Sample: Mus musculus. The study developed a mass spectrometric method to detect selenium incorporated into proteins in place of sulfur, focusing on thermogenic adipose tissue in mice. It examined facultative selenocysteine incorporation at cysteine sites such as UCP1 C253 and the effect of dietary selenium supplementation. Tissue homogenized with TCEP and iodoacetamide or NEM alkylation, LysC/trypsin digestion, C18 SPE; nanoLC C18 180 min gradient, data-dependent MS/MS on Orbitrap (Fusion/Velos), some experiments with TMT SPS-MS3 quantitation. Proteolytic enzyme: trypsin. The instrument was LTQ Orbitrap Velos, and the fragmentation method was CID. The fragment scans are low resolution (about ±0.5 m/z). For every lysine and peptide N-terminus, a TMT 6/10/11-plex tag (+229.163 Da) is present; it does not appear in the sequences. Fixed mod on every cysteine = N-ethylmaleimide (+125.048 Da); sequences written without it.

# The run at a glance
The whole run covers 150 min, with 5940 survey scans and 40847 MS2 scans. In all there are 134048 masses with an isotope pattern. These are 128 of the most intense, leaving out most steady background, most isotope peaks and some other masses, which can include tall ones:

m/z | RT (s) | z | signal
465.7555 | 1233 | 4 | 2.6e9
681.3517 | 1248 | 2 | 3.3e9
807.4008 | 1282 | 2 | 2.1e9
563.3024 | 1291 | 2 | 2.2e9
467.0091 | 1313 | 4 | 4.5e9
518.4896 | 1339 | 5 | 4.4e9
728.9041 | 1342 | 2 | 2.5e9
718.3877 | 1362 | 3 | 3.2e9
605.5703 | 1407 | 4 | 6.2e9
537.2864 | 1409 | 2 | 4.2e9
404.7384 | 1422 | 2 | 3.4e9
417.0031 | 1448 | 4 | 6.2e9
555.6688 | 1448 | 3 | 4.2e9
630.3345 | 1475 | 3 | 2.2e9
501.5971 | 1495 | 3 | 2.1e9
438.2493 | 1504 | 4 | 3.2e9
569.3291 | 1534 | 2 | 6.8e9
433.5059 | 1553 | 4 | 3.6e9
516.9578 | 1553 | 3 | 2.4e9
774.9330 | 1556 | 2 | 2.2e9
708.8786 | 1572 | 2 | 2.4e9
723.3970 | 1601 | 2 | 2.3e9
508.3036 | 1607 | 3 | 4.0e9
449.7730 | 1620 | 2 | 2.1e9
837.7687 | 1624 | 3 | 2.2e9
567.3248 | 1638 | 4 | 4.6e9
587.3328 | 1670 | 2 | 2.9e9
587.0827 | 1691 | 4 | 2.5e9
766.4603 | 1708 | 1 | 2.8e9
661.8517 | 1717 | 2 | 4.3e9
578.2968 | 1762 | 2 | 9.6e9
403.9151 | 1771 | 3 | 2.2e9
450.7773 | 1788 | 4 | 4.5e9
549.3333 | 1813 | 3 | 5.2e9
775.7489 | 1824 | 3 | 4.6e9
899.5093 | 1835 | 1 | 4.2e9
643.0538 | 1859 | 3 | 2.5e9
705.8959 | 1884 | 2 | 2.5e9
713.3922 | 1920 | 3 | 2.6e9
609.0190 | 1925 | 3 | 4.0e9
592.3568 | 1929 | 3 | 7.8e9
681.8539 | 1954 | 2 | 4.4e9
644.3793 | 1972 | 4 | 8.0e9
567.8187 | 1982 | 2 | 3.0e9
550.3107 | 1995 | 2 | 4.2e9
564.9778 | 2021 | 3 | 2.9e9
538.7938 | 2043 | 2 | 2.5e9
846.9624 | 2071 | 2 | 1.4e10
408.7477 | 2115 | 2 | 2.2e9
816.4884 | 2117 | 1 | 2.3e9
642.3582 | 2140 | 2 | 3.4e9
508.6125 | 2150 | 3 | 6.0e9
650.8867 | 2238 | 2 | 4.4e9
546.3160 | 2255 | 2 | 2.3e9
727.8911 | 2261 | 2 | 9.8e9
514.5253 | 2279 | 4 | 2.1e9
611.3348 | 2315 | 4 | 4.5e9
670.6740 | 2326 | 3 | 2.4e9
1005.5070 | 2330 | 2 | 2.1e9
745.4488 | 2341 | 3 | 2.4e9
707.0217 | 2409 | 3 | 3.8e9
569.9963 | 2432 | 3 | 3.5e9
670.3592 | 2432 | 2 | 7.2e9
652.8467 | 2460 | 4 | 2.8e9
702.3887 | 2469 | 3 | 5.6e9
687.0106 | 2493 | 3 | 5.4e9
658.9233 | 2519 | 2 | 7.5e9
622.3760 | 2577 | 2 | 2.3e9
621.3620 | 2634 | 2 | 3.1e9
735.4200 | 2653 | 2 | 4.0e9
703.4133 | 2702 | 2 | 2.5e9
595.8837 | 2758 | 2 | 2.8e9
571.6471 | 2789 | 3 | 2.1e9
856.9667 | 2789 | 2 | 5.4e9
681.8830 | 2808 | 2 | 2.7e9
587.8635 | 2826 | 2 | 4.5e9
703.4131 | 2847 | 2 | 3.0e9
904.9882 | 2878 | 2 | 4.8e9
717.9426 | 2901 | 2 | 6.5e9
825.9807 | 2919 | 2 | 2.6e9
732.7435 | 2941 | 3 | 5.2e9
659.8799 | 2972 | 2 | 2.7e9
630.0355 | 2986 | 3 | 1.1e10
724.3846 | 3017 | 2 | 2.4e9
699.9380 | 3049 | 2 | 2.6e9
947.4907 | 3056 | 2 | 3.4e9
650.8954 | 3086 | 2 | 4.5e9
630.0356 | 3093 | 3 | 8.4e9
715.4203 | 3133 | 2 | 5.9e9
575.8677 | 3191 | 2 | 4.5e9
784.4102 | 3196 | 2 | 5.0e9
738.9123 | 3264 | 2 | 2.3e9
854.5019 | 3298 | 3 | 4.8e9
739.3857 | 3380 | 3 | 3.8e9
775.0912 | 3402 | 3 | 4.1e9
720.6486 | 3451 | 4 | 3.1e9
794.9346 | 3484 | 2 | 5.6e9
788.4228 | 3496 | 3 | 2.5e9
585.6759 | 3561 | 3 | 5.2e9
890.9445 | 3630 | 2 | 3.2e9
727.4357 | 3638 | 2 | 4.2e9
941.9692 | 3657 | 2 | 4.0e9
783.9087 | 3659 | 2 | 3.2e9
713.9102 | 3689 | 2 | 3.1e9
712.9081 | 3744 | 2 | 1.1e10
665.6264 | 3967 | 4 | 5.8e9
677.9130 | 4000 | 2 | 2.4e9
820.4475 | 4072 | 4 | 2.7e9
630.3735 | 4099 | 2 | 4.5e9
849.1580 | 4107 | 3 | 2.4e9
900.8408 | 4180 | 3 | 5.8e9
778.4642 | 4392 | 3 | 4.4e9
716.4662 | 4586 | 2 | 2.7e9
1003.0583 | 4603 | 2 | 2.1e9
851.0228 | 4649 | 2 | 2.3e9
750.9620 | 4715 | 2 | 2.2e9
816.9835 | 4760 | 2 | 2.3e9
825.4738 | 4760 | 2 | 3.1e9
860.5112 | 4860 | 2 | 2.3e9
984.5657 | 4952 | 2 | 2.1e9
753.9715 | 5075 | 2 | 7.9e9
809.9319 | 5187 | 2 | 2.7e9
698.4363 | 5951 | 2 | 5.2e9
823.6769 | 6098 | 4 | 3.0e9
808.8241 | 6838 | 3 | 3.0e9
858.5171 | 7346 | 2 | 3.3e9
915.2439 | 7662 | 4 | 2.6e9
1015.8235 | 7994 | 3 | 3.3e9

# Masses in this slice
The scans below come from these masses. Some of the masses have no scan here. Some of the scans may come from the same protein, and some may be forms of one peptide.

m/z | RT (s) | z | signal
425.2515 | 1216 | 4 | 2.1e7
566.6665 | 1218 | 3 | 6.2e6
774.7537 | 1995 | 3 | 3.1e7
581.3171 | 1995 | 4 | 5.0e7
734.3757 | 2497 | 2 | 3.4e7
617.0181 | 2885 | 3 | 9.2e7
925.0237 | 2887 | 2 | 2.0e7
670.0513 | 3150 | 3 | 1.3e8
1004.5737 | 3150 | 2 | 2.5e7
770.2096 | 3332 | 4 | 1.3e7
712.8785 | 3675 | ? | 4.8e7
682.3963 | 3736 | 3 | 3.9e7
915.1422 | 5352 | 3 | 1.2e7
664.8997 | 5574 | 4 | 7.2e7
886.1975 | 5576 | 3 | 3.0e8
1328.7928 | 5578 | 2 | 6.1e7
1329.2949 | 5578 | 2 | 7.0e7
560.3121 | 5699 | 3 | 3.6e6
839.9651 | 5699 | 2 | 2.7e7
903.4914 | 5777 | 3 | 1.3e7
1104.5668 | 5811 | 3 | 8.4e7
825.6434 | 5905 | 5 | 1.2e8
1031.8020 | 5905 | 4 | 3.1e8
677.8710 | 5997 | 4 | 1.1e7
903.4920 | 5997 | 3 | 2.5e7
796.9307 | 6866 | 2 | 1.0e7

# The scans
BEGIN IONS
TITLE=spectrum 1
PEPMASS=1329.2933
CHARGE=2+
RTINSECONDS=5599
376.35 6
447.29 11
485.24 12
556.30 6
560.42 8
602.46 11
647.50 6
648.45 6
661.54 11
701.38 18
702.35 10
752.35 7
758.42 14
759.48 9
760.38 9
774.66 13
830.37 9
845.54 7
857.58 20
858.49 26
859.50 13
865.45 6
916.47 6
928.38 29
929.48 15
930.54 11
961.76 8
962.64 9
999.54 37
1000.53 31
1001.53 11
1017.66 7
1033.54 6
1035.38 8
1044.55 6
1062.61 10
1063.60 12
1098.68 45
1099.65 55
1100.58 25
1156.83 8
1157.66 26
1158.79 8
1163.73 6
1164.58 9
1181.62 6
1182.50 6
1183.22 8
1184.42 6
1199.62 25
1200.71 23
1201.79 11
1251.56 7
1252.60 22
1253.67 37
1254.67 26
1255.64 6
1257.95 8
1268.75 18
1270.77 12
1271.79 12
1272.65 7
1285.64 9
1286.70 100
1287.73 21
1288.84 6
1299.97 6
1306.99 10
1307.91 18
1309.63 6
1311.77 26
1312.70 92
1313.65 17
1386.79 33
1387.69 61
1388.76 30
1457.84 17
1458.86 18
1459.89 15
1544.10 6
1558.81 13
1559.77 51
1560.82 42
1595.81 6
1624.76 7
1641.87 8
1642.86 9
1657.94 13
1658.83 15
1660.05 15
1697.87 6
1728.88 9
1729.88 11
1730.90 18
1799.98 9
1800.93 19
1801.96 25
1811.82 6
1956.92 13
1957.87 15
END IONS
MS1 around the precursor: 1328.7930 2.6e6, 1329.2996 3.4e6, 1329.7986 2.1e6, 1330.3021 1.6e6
Match: LTGTVGVAAVTAGPGLTNTVTAVK with an M+1 precursor, 0.98
Peak labels: 376.35 = y_1, 647.50 = y_4, 961.76 = y_7, 1062.61 = y_8, 1386.79 = y_12, 1457.84 = y_13, 1558.81 = y_14, 1657.94 = y_15, 1728.88 = y_16, 1799.98 = y_17, 602.46 = b_4, 701.38 = b_5, 758.42 = b_6, 857.58 = b_7, 928.38 = b_8, 999.54 = b_9, 1098.68 = b_10, 1199.62 = b_11, 1270.77 = b_12, 1044.55 = y_8-H2O, 1311.77 = y_11-H2O, 1312.70 = y_11-NH3, 1181.62 = b_11-H2O, 1252.60 = b_12-H2O, 1309.63 = b_13-H2O, 1157.66 = y_9-H2O or y_23++, 702.35 = b_5 13C, 929.48 = b_8 13C, 1200.71 = b_11 13C, 1271.79 = b_12 13C, 1313.65 = y_11-NH3 13C, 1458.86 = y_13 13C, 1658.83 = y_15 13C, 1729.88 = y_16 13C

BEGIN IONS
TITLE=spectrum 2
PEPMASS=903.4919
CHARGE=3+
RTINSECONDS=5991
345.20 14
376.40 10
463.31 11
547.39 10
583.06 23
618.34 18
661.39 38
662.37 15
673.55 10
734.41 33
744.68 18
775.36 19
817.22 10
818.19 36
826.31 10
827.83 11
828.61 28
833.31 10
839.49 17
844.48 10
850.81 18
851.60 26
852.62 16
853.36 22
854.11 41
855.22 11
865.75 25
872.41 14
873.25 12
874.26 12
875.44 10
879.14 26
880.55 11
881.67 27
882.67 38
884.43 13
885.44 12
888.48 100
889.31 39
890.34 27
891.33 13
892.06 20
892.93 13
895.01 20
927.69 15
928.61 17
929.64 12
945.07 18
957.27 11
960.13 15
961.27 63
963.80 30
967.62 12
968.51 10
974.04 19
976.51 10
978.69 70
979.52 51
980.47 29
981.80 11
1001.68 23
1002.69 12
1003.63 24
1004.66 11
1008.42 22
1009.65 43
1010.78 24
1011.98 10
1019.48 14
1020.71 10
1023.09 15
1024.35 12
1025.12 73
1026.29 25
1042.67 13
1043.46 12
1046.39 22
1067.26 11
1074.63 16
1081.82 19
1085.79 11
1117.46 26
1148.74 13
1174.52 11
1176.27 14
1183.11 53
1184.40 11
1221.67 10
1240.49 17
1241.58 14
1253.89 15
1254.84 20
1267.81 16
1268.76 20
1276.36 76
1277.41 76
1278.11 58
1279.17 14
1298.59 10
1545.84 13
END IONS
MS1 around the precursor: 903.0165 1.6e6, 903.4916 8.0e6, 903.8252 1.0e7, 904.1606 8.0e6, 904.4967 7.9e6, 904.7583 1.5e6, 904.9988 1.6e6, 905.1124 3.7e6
Match: DMAAFNERPIIFALS(fo)NPTSK, 0.90
Peak labels: 463.31 = y_2, 661.39 = y_4, 775.36 = y_5, 1003.63 = y_7, 1074.63 = y_8, 1221.67 = y_9, 850.81 = y_13++, 1081.82 = y_17++, 1183.11 = y_19++, 345.20 = b_1, 618.34 = b_4, 1008.42 = b_7, 818.19 = b_12++, 853.36 = b_13++, 967.62 = b_15++, 1024.35 = b_16++, 872.41 = y_6-H2O, 662.37 = y_4 13C, 1004.66 = y_7 13C

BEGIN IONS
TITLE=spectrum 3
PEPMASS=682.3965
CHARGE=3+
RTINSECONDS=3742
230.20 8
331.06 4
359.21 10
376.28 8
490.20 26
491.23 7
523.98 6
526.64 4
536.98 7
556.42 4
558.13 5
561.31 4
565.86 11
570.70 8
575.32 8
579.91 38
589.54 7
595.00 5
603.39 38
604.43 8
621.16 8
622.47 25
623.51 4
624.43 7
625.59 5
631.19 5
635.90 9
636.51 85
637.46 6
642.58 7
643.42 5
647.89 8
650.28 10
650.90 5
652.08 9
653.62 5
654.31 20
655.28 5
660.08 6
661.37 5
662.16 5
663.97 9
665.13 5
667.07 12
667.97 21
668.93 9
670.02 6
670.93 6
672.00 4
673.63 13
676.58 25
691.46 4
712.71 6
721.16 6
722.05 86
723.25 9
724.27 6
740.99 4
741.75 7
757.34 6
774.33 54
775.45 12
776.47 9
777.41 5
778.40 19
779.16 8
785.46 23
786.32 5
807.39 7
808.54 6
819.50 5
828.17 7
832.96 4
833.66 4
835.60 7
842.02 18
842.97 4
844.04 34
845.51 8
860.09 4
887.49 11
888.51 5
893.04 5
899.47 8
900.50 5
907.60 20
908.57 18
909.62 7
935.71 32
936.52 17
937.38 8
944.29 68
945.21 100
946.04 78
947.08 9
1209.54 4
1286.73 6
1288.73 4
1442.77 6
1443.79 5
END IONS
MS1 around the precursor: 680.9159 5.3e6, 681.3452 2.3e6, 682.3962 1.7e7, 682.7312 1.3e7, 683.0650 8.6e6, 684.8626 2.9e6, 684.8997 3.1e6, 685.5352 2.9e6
Match: EMIPTKLPNSLMGR, 0.99
Peak labels: 774.33 = y_7, 887.49 = y_8, 673.63 = y_10++, 1442.77 = y_11, 722.05 = y_11++, 778.40 = y_12++, 844.04 = y_13++, 359.21 = b_1, 490.20 = b_2, 603.39 = b_3, 579.91 = b_6++, 636.51 = b_7++, 785.46 = b_10++, 842.02 = b_11++, 907.60 = b_12++, 935.71 = b_13++, 575.32 = a_3, 491.23 = b_2 13C, 604.43 = b_3 13C, 775.45 = y_7 13C, 888.51 = y_8 13C, 1443.79 = y_11 13C

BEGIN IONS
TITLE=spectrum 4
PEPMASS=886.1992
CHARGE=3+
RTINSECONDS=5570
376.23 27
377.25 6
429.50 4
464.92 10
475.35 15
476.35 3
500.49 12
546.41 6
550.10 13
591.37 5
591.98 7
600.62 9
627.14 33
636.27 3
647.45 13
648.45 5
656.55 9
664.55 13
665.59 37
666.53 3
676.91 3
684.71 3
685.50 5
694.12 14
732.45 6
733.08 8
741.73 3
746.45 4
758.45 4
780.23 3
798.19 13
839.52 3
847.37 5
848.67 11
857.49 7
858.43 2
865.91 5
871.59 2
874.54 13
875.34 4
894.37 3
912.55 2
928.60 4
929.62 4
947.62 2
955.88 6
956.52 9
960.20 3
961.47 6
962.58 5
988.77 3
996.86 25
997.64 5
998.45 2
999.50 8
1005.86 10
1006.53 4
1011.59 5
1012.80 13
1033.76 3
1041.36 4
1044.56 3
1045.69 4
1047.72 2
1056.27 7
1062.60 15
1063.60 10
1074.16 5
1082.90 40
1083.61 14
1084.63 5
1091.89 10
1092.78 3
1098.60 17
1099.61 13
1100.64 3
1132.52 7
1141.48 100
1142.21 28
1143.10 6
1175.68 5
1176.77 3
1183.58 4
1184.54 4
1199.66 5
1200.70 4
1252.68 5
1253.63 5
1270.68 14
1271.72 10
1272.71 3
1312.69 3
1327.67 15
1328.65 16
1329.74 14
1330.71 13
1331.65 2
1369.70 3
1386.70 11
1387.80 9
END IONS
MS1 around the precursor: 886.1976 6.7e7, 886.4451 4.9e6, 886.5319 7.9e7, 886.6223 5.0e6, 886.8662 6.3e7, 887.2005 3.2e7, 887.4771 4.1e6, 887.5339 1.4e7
Match: LTGTVGVAAVTAGPGLTNTVTAVK, 0.99
Peak labels: 376.23 = y_1, 475.35 = y_2, 546.41 = y_3, 647.45 = y_4, 746.45 = y_5, 961.47 = y_7, 1062.60 = y_8, 1175.68 = y_9, 1329.74 = y_11, 665.59 = y_11++, 1386.70 = y_12, 694.12 = y_12++, 758.45 = b_6, 857.49 = b_7, 928.60 = b_8, 464.92 = b_8++, 999.50 = b_9, 500.49 = b_9++, 1098.60 = b_10, 1199.66 = b_11, 1270.68 = b_12, 1327.67 = b_13, 664.55 = b_13++, 798.19 = b_16++, 848.67 = b_17++, 956.52 = b_19++, 1005.86 = b_20++, 1091.89 = b_22++, 1141.48 = b_23++, 1044.56 = y_8-H2O, 1312.69 = y_11-NH3, 1252.68 = b_12-H2O, 627.14 = b_12-H2O++, 1082.90 = b_22-H2O++, 377.25 = y_1 13C, 476.35 = y_2 13C, 648.45 = y_4 13C, 858.43 = b_7 13C, 1063.60 = y_8 13C, 1099.61 = b_10 13C, 1176.77 = y_9 13C, 1200.70 = b_11 13C, 1253.63 = b_12-H2O 13C, 1271.72 = b_12 13C, 1328.65 = b_13 13C, 1330.71 = y_11 13C, 1387.80 = y_12 13C

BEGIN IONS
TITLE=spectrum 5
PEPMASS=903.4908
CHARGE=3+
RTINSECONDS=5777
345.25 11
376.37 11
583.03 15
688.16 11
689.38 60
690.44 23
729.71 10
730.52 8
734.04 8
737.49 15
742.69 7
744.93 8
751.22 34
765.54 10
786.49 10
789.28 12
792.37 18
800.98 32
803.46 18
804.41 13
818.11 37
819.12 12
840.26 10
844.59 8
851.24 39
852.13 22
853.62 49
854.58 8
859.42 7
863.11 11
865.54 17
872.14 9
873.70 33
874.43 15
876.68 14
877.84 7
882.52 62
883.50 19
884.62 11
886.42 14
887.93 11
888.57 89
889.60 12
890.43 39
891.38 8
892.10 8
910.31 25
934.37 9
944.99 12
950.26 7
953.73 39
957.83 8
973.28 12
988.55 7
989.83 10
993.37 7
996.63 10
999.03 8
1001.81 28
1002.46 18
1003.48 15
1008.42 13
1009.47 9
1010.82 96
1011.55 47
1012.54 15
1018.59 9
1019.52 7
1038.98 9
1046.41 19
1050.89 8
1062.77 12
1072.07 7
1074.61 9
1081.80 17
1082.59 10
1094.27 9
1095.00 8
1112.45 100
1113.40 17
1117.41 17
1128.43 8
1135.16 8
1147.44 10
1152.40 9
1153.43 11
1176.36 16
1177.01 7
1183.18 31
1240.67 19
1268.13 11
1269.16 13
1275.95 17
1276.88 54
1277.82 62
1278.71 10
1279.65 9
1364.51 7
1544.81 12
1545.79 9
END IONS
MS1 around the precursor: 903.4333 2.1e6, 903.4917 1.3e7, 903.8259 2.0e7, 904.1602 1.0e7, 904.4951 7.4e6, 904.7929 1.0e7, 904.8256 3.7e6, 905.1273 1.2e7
Same precursor as scan 2, but 4 min earlier. A modification may sit on another residue here, which would move the fragments between the two sites. Recurring here: scan 2's b_1, b_7, b_12++, b_13++, y_8, y_13++ and y_17++.
Match: DMAAFNERPIIFALSNPTS(fo)K, 0.50; else DMAAFNERPIIFALSNPT(fo)SK, 0.35
The fragments leave the site open.
Peak labels (first sequence): 376.37 = y_1, 689.38 = y_4, 803.46 = y_5, 890.43 = y_6, 1074.61 = y_8, 1544.81 = y_12, 851.24 = y_13++, 1046.41 = y_16++, 1081.80 = y_17++, 1117.41 = y_18++, 345.25 = b_1, 765.54 = b_5, 1008.42 = b_7, 583.03 = b_8++, 688.16 = b_10++, 818.11 = b_12++, 853.62 = b_13++, 910.31 = b_14++, 953.73 = b_15++, 1010.82 = b_16++, 786.49 = y_5-NH3, 1147.44 = b_8-NH3, 844.59 = b_13-H2O++, 690.44 = y_4 13C, 891.38 = y_6 13C, 1009.47 = b_7 13C, 1545.79 = y_12 13C

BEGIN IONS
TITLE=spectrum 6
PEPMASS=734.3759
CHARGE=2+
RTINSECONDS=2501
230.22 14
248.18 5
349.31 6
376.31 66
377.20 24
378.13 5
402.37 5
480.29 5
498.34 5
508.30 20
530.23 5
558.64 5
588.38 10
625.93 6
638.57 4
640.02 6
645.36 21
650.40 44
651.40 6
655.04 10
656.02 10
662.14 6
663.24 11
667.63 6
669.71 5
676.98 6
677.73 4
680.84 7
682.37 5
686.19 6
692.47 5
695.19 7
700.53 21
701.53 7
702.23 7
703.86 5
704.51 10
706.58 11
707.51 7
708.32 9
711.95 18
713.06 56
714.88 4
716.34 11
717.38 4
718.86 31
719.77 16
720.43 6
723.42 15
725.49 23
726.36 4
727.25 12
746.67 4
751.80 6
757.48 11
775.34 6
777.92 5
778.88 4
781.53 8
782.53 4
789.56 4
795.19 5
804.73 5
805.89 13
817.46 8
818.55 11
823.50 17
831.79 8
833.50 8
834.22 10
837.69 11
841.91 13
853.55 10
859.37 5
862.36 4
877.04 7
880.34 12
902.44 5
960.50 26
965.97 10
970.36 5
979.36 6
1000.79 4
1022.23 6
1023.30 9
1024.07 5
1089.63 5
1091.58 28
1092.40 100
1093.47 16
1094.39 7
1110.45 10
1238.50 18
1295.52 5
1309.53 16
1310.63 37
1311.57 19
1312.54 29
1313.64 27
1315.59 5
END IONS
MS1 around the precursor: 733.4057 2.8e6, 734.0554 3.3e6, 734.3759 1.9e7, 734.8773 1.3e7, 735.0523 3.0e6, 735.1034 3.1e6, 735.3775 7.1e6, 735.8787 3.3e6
Match: FMCSGPDK, 0.90
Peak labels: 376.31 = y_1, 588.38 = y_3, 645.36 = y_4, 960.50 = y_6, 1091.58 = y_7, 508.30 = b_2, 823.50 = b_4, 880.34 = b_5, 1092.40 = b_7, 862.36 = b_5-H2O, 349.31 = a_1, 480.29 = a_2, 708.32 = a_3, 725.49 = precursor-H2O++, 1093.47 = b_7 13C

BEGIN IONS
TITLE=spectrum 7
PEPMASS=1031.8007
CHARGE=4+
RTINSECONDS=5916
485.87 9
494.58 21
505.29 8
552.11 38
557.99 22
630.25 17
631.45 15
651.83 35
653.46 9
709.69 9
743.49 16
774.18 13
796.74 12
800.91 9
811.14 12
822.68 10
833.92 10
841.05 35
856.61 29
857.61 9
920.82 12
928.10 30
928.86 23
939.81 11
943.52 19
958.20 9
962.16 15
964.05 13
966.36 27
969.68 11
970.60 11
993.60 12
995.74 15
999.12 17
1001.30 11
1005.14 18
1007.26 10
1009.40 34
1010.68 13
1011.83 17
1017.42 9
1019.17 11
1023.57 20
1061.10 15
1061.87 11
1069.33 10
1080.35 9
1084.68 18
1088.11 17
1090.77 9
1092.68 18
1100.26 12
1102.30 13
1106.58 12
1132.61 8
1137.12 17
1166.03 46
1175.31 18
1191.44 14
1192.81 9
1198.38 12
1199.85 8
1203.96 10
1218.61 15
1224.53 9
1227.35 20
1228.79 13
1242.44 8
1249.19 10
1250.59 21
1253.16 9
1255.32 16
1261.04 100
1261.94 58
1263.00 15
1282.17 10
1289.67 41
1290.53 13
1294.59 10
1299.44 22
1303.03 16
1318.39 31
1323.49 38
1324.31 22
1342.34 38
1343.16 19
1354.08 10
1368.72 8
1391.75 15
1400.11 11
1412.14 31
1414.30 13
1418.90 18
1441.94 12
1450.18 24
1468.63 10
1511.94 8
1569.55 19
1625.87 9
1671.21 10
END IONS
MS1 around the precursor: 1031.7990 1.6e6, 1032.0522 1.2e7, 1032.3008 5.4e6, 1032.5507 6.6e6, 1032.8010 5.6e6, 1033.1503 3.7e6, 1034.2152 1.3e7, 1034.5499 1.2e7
Match: ITADLLSNGIDVYPQKEFDEDAEDRLVNEK, 0.98
Peak labels: 505.29 = y_2, 1102.30 = y_7, 552.11 = y_7++, 651.83 = y_9++, 1261.04 = y_17++, 841.05 = y_17+++, 1342.34 = y_18++, 1391.75 = y_19++, 928.10 = y_19+++, 630.25 = b_4, 943.52 = b_7, 1289.67 = b_19++, 1354.08 = b_20++, 1412.14 = b_21++, 1511.94 = b_23++

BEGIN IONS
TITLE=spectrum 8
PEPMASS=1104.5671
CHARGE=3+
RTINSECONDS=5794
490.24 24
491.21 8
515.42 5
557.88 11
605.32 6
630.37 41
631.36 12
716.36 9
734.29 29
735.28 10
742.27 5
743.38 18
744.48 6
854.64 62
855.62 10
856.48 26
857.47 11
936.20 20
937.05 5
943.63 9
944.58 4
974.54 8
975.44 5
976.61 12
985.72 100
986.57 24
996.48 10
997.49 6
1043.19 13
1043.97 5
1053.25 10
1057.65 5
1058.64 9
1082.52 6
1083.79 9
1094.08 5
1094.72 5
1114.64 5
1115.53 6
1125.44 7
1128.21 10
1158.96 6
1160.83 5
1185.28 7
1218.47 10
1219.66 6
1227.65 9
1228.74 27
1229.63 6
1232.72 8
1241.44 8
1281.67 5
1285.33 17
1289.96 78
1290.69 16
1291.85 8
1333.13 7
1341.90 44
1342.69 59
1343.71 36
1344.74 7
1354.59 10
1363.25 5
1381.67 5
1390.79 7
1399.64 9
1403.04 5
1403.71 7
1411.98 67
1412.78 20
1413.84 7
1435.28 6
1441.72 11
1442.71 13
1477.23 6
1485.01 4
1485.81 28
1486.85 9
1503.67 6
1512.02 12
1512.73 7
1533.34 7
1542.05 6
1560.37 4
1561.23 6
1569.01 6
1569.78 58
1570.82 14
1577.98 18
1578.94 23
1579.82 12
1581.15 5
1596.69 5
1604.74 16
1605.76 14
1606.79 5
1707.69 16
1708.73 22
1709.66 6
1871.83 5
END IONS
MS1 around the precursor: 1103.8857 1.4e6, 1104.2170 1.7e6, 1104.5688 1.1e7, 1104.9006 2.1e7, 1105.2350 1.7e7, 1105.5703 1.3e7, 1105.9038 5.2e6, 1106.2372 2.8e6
Relative to scan 7, the neutral mass is about 812.49 Da lighter. Shared peaks include that scan's b_4, b_7, b_19++, b_21++ and b_23++. Moved by the same mass, divided by the ion's charge: scan 7's y_17++ to 854.64 (y_12++ here), y_18++ to 936.20 (y_13++ here), y_19++ to 985.72 (y_14++ here).
Match: ITADLLSNGIDVYPQKEFDEDAEDR, 0.99
Peak labels: 490.24 = y_4, 605.32 = y_5, 734.29 = y_6, 996.48 = y_8, 1125.44 = y_9, 1707.69 = y_12, 854.64 = y_12++, 936.20 = y_13++, 985.72 = y_14++, 1043.19 = y_15++, 1128.21 = y_17++, 1228.74 = y_19++, 1285.33 = y_20++, 1341.90 = y_21++, 1399.64 = y_22++, 515.42 = b_3, 630.37 = b_4, 743.38 = b_5, 856.48 = b_6, 943.63 = b_7, 1057.65 = b_8, 1114.64 = b_9, 557.88 = b_9++, 1227.65 = b_10, 1342.69 = b_11, 1441.72 = b_12, 1604.74 = b_13, 1094.08 = b_16++, 1289.96 = b_19++, 1354.59 = b_20++, 1411.98 = b_21++, 1512.02 = b_23++, 976.61 = y_14-H2O++, 1560.37 = b_24-H2O++, 491.21 = y_4 13C, 631.36 = b_4 13C, 735.28 = y_6 13C, 744.48 = b_5 13C, 857.47 = b_6 13C, 944.58 = b_7 13C, 997.49 = y_8 13C, 1343.71 = b_11 13C, 1605.76 = b_13 13C

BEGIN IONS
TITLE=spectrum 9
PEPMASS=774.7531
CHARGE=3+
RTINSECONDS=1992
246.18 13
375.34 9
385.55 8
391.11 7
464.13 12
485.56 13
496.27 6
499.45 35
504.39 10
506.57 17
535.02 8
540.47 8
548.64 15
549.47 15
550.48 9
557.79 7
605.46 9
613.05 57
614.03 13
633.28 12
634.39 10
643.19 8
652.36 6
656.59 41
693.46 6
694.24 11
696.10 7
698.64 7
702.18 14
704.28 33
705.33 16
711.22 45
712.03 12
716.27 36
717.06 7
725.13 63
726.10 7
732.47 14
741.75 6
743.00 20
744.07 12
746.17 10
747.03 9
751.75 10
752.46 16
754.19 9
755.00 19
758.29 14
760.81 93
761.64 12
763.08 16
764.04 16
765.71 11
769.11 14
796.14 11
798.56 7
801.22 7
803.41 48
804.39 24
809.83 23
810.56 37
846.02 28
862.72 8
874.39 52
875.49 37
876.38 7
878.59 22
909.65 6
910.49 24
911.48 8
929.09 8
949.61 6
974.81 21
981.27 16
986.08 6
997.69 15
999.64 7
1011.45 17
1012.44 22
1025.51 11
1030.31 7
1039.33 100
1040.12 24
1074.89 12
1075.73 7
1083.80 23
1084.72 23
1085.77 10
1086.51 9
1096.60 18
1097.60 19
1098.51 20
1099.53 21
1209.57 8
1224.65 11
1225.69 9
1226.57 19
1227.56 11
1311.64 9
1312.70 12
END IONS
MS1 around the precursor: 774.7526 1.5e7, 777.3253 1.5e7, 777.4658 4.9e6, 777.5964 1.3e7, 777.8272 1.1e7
Match: LRGIEQAVQSHAVAEEEAR, 0.99
Peak labels: 246.18 = y_2, 375.34 = y_3, 633.28 = y_5, 704.28 = y_6, 803.41 = y_7, 874.39 = y_8, 1011.45 = y_9, 506.57 = y_9++, 1098.51 = y_10, 1226.57 = y_11, 763.08 = y_14++, 798.56 = b_5, 997.69 = b_7, 1096.60 = b_8, 1224.65 = b_9, 613.05 = b_9++, 656.59 = b_10++, 725.13 = b_11++, 760.81 = b_12++, 910.49 = b_15++, 974.81 = b_16++, 1039.33 = b_17++, 1074.89 = b_18++, 1209.57 = y_11-NH3, 652.36 = b_4-NH3, 499.45 = b_7++ or b_2, 705.33 = y_6 13C, 804.39 = y_7 13C, 875.49 = y_8 13C, 1225.69 = b_9 13C, 1227.56 = y_11 13C

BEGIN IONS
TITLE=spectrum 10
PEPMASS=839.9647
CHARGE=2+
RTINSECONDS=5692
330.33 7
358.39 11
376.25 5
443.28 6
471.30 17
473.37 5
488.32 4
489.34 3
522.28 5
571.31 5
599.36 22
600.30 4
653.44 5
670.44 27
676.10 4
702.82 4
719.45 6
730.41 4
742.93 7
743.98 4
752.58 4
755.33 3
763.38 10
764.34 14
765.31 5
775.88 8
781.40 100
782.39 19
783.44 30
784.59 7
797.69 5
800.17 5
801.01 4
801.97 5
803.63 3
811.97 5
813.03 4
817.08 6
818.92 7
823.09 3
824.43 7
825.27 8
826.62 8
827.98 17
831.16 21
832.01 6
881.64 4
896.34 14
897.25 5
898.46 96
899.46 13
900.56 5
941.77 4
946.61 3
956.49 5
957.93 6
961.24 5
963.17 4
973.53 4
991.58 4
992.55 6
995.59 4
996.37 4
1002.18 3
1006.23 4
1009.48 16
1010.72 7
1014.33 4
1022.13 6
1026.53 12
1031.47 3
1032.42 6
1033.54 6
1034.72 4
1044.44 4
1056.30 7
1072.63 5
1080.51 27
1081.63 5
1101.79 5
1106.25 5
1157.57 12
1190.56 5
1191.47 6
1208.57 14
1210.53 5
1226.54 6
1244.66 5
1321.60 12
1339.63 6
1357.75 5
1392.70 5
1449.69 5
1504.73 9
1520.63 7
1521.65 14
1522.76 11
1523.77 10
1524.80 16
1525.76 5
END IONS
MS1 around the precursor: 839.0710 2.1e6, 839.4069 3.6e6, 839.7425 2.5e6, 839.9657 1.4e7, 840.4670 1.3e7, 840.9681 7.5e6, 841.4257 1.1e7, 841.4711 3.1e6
Match: GALQAIDQMSLFR, 0.99
Peak labels: 522.28 = y_4, 781.40 = y_6, 896.34 = y_7, 1009.48 = y_8, 1080.51 = y_9, 1208.57 = y_10, 1321.60 = y_11, 1392.70 = y_12, 471.30 = b_3, 599.36 = b_4, 670.44 = b_5, 783.44 = b_6, 898.46 = b_7, 1026.53 = b_8, 1157.57 = b_9, 1244.66 = b_10, 1357.75 = b_11, 1504.73 = b_12, 763.38 = y_6-H2O, 764.34 = y_6-NH3, 1190.56 = y_10-H2O, 1226.54 = b_10-H2O, 1339.63 = b_11-H2O, 443.28 = a_3, 571.31 = a_4, 831.16 = precursor-H2O++, 600.30 = b_4 13C, 765.31 = y_6-NH3 13C, 782.39 = y_6 13C, 784.59 = b_6 13C, 897.25 = y_7 13C, 899.46 = b_7 13C, 1081.63 = y_9 13C

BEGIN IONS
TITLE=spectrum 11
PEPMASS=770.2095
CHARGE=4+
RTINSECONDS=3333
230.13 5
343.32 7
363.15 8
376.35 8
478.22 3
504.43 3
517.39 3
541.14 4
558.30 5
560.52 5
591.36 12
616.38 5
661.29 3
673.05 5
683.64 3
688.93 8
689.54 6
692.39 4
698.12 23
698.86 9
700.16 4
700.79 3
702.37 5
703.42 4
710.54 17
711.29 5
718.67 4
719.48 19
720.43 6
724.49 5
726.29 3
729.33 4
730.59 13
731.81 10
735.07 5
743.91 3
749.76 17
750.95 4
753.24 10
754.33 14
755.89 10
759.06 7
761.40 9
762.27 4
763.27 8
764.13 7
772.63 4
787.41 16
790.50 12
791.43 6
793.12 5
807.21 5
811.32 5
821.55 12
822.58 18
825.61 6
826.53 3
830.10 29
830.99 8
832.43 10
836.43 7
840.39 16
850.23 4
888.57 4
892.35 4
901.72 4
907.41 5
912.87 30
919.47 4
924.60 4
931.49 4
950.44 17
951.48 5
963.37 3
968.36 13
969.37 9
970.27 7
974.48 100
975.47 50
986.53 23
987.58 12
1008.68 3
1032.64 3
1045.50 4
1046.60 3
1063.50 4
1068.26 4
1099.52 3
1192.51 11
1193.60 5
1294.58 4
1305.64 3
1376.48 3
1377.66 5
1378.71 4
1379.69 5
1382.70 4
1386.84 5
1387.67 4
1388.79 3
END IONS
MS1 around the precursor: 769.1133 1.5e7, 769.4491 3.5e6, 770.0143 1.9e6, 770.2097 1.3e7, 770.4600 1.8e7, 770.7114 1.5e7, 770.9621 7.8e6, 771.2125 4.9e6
Match: ISSVSEVMKDSKLPVAQSQK, 0.99
Peak labels: 376.35 = y_1, 504.43 = y_2, 591.36 = y_3, 719.48 = y_4, 790.50 = y_5, 986.53 = y_7, 1008.68 = y_12++, 749.76 = y_14+++, 912.87 = y_19+++, 343.32 = b_1, 517.39 = b_3, 616.38 = b_4, 832.43 = b_6, 931.49 = b_7, 710.54 = b_9++, 698.12 = b_13+++, 730.59 = b_14+++, 787.41 = b_16+++, 702.37 = y_4-NH3, 830.10 = y_11++ or b_17+++, 720.43 = y_4 13C, 791.43 = y_5 13C, 987.58 = y_7 13C

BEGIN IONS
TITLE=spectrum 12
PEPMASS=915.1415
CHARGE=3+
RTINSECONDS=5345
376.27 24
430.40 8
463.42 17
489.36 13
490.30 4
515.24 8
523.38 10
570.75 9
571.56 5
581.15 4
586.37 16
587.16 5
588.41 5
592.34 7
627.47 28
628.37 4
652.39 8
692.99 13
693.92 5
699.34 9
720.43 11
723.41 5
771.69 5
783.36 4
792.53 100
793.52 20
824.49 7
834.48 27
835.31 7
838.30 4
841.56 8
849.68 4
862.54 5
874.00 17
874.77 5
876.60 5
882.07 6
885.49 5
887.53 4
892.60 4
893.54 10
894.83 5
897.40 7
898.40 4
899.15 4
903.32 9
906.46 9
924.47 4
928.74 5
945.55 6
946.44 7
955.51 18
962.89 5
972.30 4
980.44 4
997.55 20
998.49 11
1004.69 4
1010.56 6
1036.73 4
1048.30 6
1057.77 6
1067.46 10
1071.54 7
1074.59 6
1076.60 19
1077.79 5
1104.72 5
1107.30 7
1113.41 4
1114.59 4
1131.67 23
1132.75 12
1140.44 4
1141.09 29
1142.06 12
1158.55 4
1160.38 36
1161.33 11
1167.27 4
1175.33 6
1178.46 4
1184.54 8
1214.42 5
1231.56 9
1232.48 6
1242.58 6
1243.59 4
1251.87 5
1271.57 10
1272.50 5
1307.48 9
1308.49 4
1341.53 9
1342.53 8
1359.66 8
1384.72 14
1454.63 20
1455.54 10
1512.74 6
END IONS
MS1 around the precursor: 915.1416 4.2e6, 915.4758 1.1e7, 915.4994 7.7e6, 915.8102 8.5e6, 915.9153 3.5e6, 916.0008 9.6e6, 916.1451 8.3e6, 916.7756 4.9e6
Match: AEPGPQDFSLLQAYYNQESK, 0.99
Peak labels: 376.27 = y_1, 463.42 = y_2, 592.34 = y_3, 720.43 = y_4, 834.48 = y_5, 997.55 = y_6, 1160.38 = y_7, 1231.56 = y_8, 1359.66 = y_9, 430.40 = b_2, 924.47 = b_7, 1071.54 = b_8, 1158.55 = b_9, 1271.57 = b_10, 1384.72 = b_11, 692.99 = b_11++, 1512.74 = b_12, 792.53 = b_13++, 874.00 = b_14++, 955.51 = b_15++, 1076.60 = b_17++, 1141.09 = b_18++, 1184.54 = b_19++, 906.46 = b_7-H2O, 627.47 = b_10-H2O++, 1067.46 = b_17-H2O++, 835.31 = y_5 13C, 998.49 = y_6 13C, 1161.33 = y_7 13C, 1232.48 = y_8 13C, 1272.50 = b_10 13C

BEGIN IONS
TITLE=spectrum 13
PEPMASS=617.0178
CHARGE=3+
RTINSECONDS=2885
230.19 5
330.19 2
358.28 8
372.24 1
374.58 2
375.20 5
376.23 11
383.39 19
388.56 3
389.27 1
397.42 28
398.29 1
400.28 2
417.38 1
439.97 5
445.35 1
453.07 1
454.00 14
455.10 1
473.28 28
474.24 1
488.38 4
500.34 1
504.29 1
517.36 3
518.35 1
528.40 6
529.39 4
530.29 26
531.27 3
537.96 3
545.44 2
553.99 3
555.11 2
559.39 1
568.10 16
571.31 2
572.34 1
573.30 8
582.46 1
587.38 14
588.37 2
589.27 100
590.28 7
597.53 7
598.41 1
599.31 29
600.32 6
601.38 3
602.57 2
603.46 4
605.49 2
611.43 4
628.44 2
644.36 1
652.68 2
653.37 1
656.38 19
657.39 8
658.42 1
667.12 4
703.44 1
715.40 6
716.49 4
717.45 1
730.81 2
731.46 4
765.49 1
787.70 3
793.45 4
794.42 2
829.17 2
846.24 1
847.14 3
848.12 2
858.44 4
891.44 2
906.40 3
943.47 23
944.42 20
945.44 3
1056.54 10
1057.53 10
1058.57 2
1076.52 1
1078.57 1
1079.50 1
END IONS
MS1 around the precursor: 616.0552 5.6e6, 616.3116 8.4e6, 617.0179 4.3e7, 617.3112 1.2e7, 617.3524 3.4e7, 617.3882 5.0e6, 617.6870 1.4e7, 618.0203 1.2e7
Match: GLQQHLCVVQLTR, 0.99
Peak labels: 517.36 = y_4, 715.40 = y_6, 358.28 = y_6++, 943.47 = y_7, 1056.54 = y_8, 597.53 = y_9++, 400.28 = b_2, 528.40 = b_3, 656.38 = b_4, 793.45 = b_5, 397.42 = b_5++, 906.40 = b_6, 454.00 = b_6++, 568.10 = b_7++, 730.81 = b_10++, 599.31 = y_5-NH3, 589.27 = y_9-NH3++, 518.35 = y_4 13C, 600.32 = y_5-NH3 13C, 657.39 = b_4 13C, 794.42 = b_5 13C

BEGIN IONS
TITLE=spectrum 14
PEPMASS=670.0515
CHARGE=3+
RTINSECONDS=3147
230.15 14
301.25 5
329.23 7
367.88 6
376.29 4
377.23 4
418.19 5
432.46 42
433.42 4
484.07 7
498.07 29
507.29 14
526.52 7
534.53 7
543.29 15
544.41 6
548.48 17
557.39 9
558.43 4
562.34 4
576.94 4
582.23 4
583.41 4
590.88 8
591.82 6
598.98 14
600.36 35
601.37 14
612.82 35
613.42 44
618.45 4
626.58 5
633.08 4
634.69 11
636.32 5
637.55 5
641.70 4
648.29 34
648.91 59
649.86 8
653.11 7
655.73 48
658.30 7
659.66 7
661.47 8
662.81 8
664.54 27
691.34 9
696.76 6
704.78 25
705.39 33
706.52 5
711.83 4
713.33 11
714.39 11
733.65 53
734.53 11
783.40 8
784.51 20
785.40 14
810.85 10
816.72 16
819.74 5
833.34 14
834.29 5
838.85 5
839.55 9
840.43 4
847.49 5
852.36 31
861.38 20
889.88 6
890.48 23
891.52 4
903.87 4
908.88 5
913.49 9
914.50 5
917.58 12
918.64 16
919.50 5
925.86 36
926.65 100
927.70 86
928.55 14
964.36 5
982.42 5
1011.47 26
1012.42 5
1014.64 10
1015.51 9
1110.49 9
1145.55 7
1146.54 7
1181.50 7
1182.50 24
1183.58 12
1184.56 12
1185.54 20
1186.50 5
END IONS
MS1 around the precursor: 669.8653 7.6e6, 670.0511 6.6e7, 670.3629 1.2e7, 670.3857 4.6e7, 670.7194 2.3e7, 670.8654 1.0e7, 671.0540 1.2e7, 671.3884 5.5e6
Match: FKEMTEALGPGTIR, 0.99
Peak labels: 543.29 = y_5, 600.36 = y_6, 713.33 = y_7, 784.51 = y_8, 913.49 = y_9, 1014.64 = y_10, 1145.55 = y_11, 816.72 = y_13++, 377.23 = b_1, 432.46 = b_3++, 498.07 = b_4++, 548.48 = b_5++, 612.82 = b_6++, 648.29 = b_7++, 705.39 = b_8++, 733.65 = b_9++, 810.85 = b_11++, 861.38 = b_12++, 917.58 = b_13++, 544.41 = y_5 13C, 601.37 = y_6 13C, 914.50 = y_9 13C

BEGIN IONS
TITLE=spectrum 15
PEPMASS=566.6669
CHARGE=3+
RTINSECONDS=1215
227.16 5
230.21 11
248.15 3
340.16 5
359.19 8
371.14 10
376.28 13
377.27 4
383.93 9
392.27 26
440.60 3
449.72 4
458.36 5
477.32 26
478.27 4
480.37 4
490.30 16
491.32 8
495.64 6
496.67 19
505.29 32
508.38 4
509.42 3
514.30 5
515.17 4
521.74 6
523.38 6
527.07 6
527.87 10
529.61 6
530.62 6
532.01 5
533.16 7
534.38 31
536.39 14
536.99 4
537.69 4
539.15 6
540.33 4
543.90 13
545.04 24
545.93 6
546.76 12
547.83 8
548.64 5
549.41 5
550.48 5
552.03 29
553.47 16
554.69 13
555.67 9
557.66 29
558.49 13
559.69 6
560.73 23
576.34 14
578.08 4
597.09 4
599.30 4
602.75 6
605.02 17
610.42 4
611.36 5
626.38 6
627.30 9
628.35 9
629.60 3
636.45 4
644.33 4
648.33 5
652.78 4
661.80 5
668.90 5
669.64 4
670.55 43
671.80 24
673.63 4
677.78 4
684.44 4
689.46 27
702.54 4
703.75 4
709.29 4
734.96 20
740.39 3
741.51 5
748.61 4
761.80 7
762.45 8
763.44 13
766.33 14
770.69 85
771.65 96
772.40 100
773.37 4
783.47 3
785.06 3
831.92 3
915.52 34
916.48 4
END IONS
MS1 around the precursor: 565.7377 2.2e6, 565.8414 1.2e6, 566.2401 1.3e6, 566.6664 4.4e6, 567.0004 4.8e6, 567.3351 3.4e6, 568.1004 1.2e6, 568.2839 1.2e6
Match: EMHRPELVTK, 0.99
Peak labels: 376.28 = y_1, 477.32 = y_2, 576.34 = y_3, 689.46 = y_4, 915.52 = y_6, 536.39 = y_7++, 605.02 = y_8++, 670.55 = y_9++, 359.19 = b_1, 490.30 = b_2, 627.30 = b_3, 783.47 = b_4, 392.27 = b_4++, 505.29 = b_6++, 766.33 = b_4-NH3, 599.30 = a_3, 560.73 = precursor-H2O+++, 377.27 = y_1 13C, 478.27 = y_2 13C, 916.48 = y_6 13C

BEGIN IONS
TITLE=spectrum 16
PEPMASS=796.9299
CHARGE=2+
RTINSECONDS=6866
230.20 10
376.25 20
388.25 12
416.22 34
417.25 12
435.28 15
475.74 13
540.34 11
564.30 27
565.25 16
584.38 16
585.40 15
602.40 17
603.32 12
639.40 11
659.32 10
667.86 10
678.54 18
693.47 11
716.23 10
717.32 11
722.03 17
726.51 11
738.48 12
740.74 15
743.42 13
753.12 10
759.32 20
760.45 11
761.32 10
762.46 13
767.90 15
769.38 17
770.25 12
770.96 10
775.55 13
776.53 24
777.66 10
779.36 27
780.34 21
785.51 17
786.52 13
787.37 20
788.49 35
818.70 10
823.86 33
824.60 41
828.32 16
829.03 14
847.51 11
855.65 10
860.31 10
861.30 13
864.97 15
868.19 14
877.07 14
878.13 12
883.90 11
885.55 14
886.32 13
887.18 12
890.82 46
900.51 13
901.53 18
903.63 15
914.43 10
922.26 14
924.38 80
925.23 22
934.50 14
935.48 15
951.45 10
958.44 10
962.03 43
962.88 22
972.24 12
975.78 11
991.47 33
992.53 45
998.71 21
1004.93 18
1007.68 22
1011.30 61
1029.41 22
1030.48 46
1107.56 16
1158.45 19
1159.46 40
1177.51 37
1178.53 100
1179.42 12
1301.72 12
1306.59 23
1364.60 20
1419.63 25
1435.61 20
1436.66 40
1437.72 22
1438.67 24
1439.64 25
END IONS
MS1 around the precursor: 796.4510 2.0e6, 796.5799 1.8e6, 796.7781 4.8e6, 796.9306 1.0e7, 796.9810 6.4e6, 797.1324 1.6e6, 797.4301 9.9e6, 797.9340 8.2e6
Match: WWGGAIEEFIR, 0.99
Peak labels: 435.28 = y_3, 564.30 = y_4, 693.47 = y_5, 934.50 = y_8, 991.47 = y_9, 1177.51 = y_10, 416.22 = b_1, 602.40 = b_2, 659.32 = b_3, 716.23 = b_4, 787.37 = b_5, 900.51 = b_6, 1029.41 = b_7, 1158.45 = b_8, 769.38 = b_5-H2O, 388.25 = a_1

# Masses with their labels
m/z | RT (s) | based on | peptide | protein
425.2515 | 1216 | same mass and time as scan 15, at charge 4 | EMHRPELVTK | Naa25
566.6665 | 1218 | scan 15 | EMHRPELVTK | Naa25
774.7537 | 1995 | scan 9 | LRGIEQAVQSHAVAEEEAR | Immt
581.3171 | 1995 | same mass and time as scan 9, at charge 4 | LRGIEQAVQSHAVAEEEAR | Immt
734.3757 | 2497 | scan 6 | FMCSGPDK | Smg8
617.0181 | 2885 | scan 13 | GLQQHLCVVQLTR | Naa25
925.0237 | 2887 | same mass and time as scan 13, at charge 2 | GLQQHLCVVQLTR | Naa25
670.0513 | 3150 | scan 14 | FKEMTEALGPGTIR | Mvp
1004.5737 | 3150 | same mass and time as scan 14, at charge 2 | FKEMTEALGPGTIR | Mvp
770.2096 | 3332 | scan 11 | ISSVSEVMKDSKLPVAQSQK | Immt
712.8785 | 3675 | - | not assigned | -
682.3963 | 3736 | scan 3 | EMIPTKLPNSLMGR | Ilvbl
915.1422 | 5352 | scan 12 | AEPGPQDFSLLQAYYNQESK | Smg8
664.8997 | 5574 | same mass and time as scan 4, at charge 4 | LTGTVGVAAVTAGPGLTNTVTAVK | Ilvbl
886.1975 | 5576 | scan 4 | LTGTVGVAAVTAGPGLTNTVTAVK | Ilvbl
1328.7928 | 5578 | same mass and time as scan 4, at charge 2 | LTGTVGVAAVTAGPGLTNTVTAVK | Ilvbl
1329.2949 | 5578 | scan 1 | LTGTVGVAAVTAGPGLTNTVTAVK with an M+1 precursor | Ilvbl
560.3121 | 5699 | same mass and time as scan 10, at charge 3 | GALQAIDQMSLFR | Ilvbl
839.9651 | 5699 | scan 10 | GALQAIDQMSLFR | Ilvbl
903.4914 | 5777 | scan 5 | DMAAFNERPIIFALSNPTS(fo)K (site uncertain) | Me1
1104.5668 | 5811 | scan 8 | ITADLLSNGIDVYPQKEFDEDAEDR | Septin9
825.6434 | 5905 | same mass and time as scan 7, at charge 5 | ITADLLSNGIDVYPQKEFDEDAEDRLVNEK | Septin9
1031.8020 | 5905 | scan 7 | ITADLLSNGIDVYPQKEFDEDAEDRLVNEK | Septin9
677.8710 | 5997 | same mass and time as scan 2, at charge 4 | DMAAFNERPIIFALS(fo)NPTSK | Me1
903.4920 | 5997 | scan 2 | DMAAFNERPIIFALS(fo)NPTSK | Me1
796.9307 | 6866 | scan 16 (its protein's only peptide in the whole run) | WWGGAIEEFIR | Pld1 (rests on one peptide)

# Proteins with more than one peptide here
- Scans 1, 3, 4 and 10: 3 peptides of 2-hydroxyacyl-CoA lyase 2 (Ilvbl, Q8BU33). These scans cover residues 111-134, 158-170 and 222-235 of its 632 residues.
- Scans 6 and 12: 2 peptides of Nonsense-mediated mRNA decay factor SMG8 (Smg8, Q8VE18). These scans cover residues 128-147 and 859-866 of its 991 residues.
- Scans 7 and 8: 2 peptides of Septin-9 (Septin9, Q80UG5). These scans cover residues 459-488 of its 583 residues.
- Scans 9 and 11: 2 peptides of MICOS complex subunit Mic60 (Immt, Q8CAQ8). These scans cover residues 111-130 and 545-563 of its 757 residues.
- Scans 13 and 15: 2 peptides of N-alpha-acetyltransferase 25, NatB auxiliary subunit (Naa25, Q8BWZ3). These scans cover residues 91-100 and 410-422 of its 972 residues.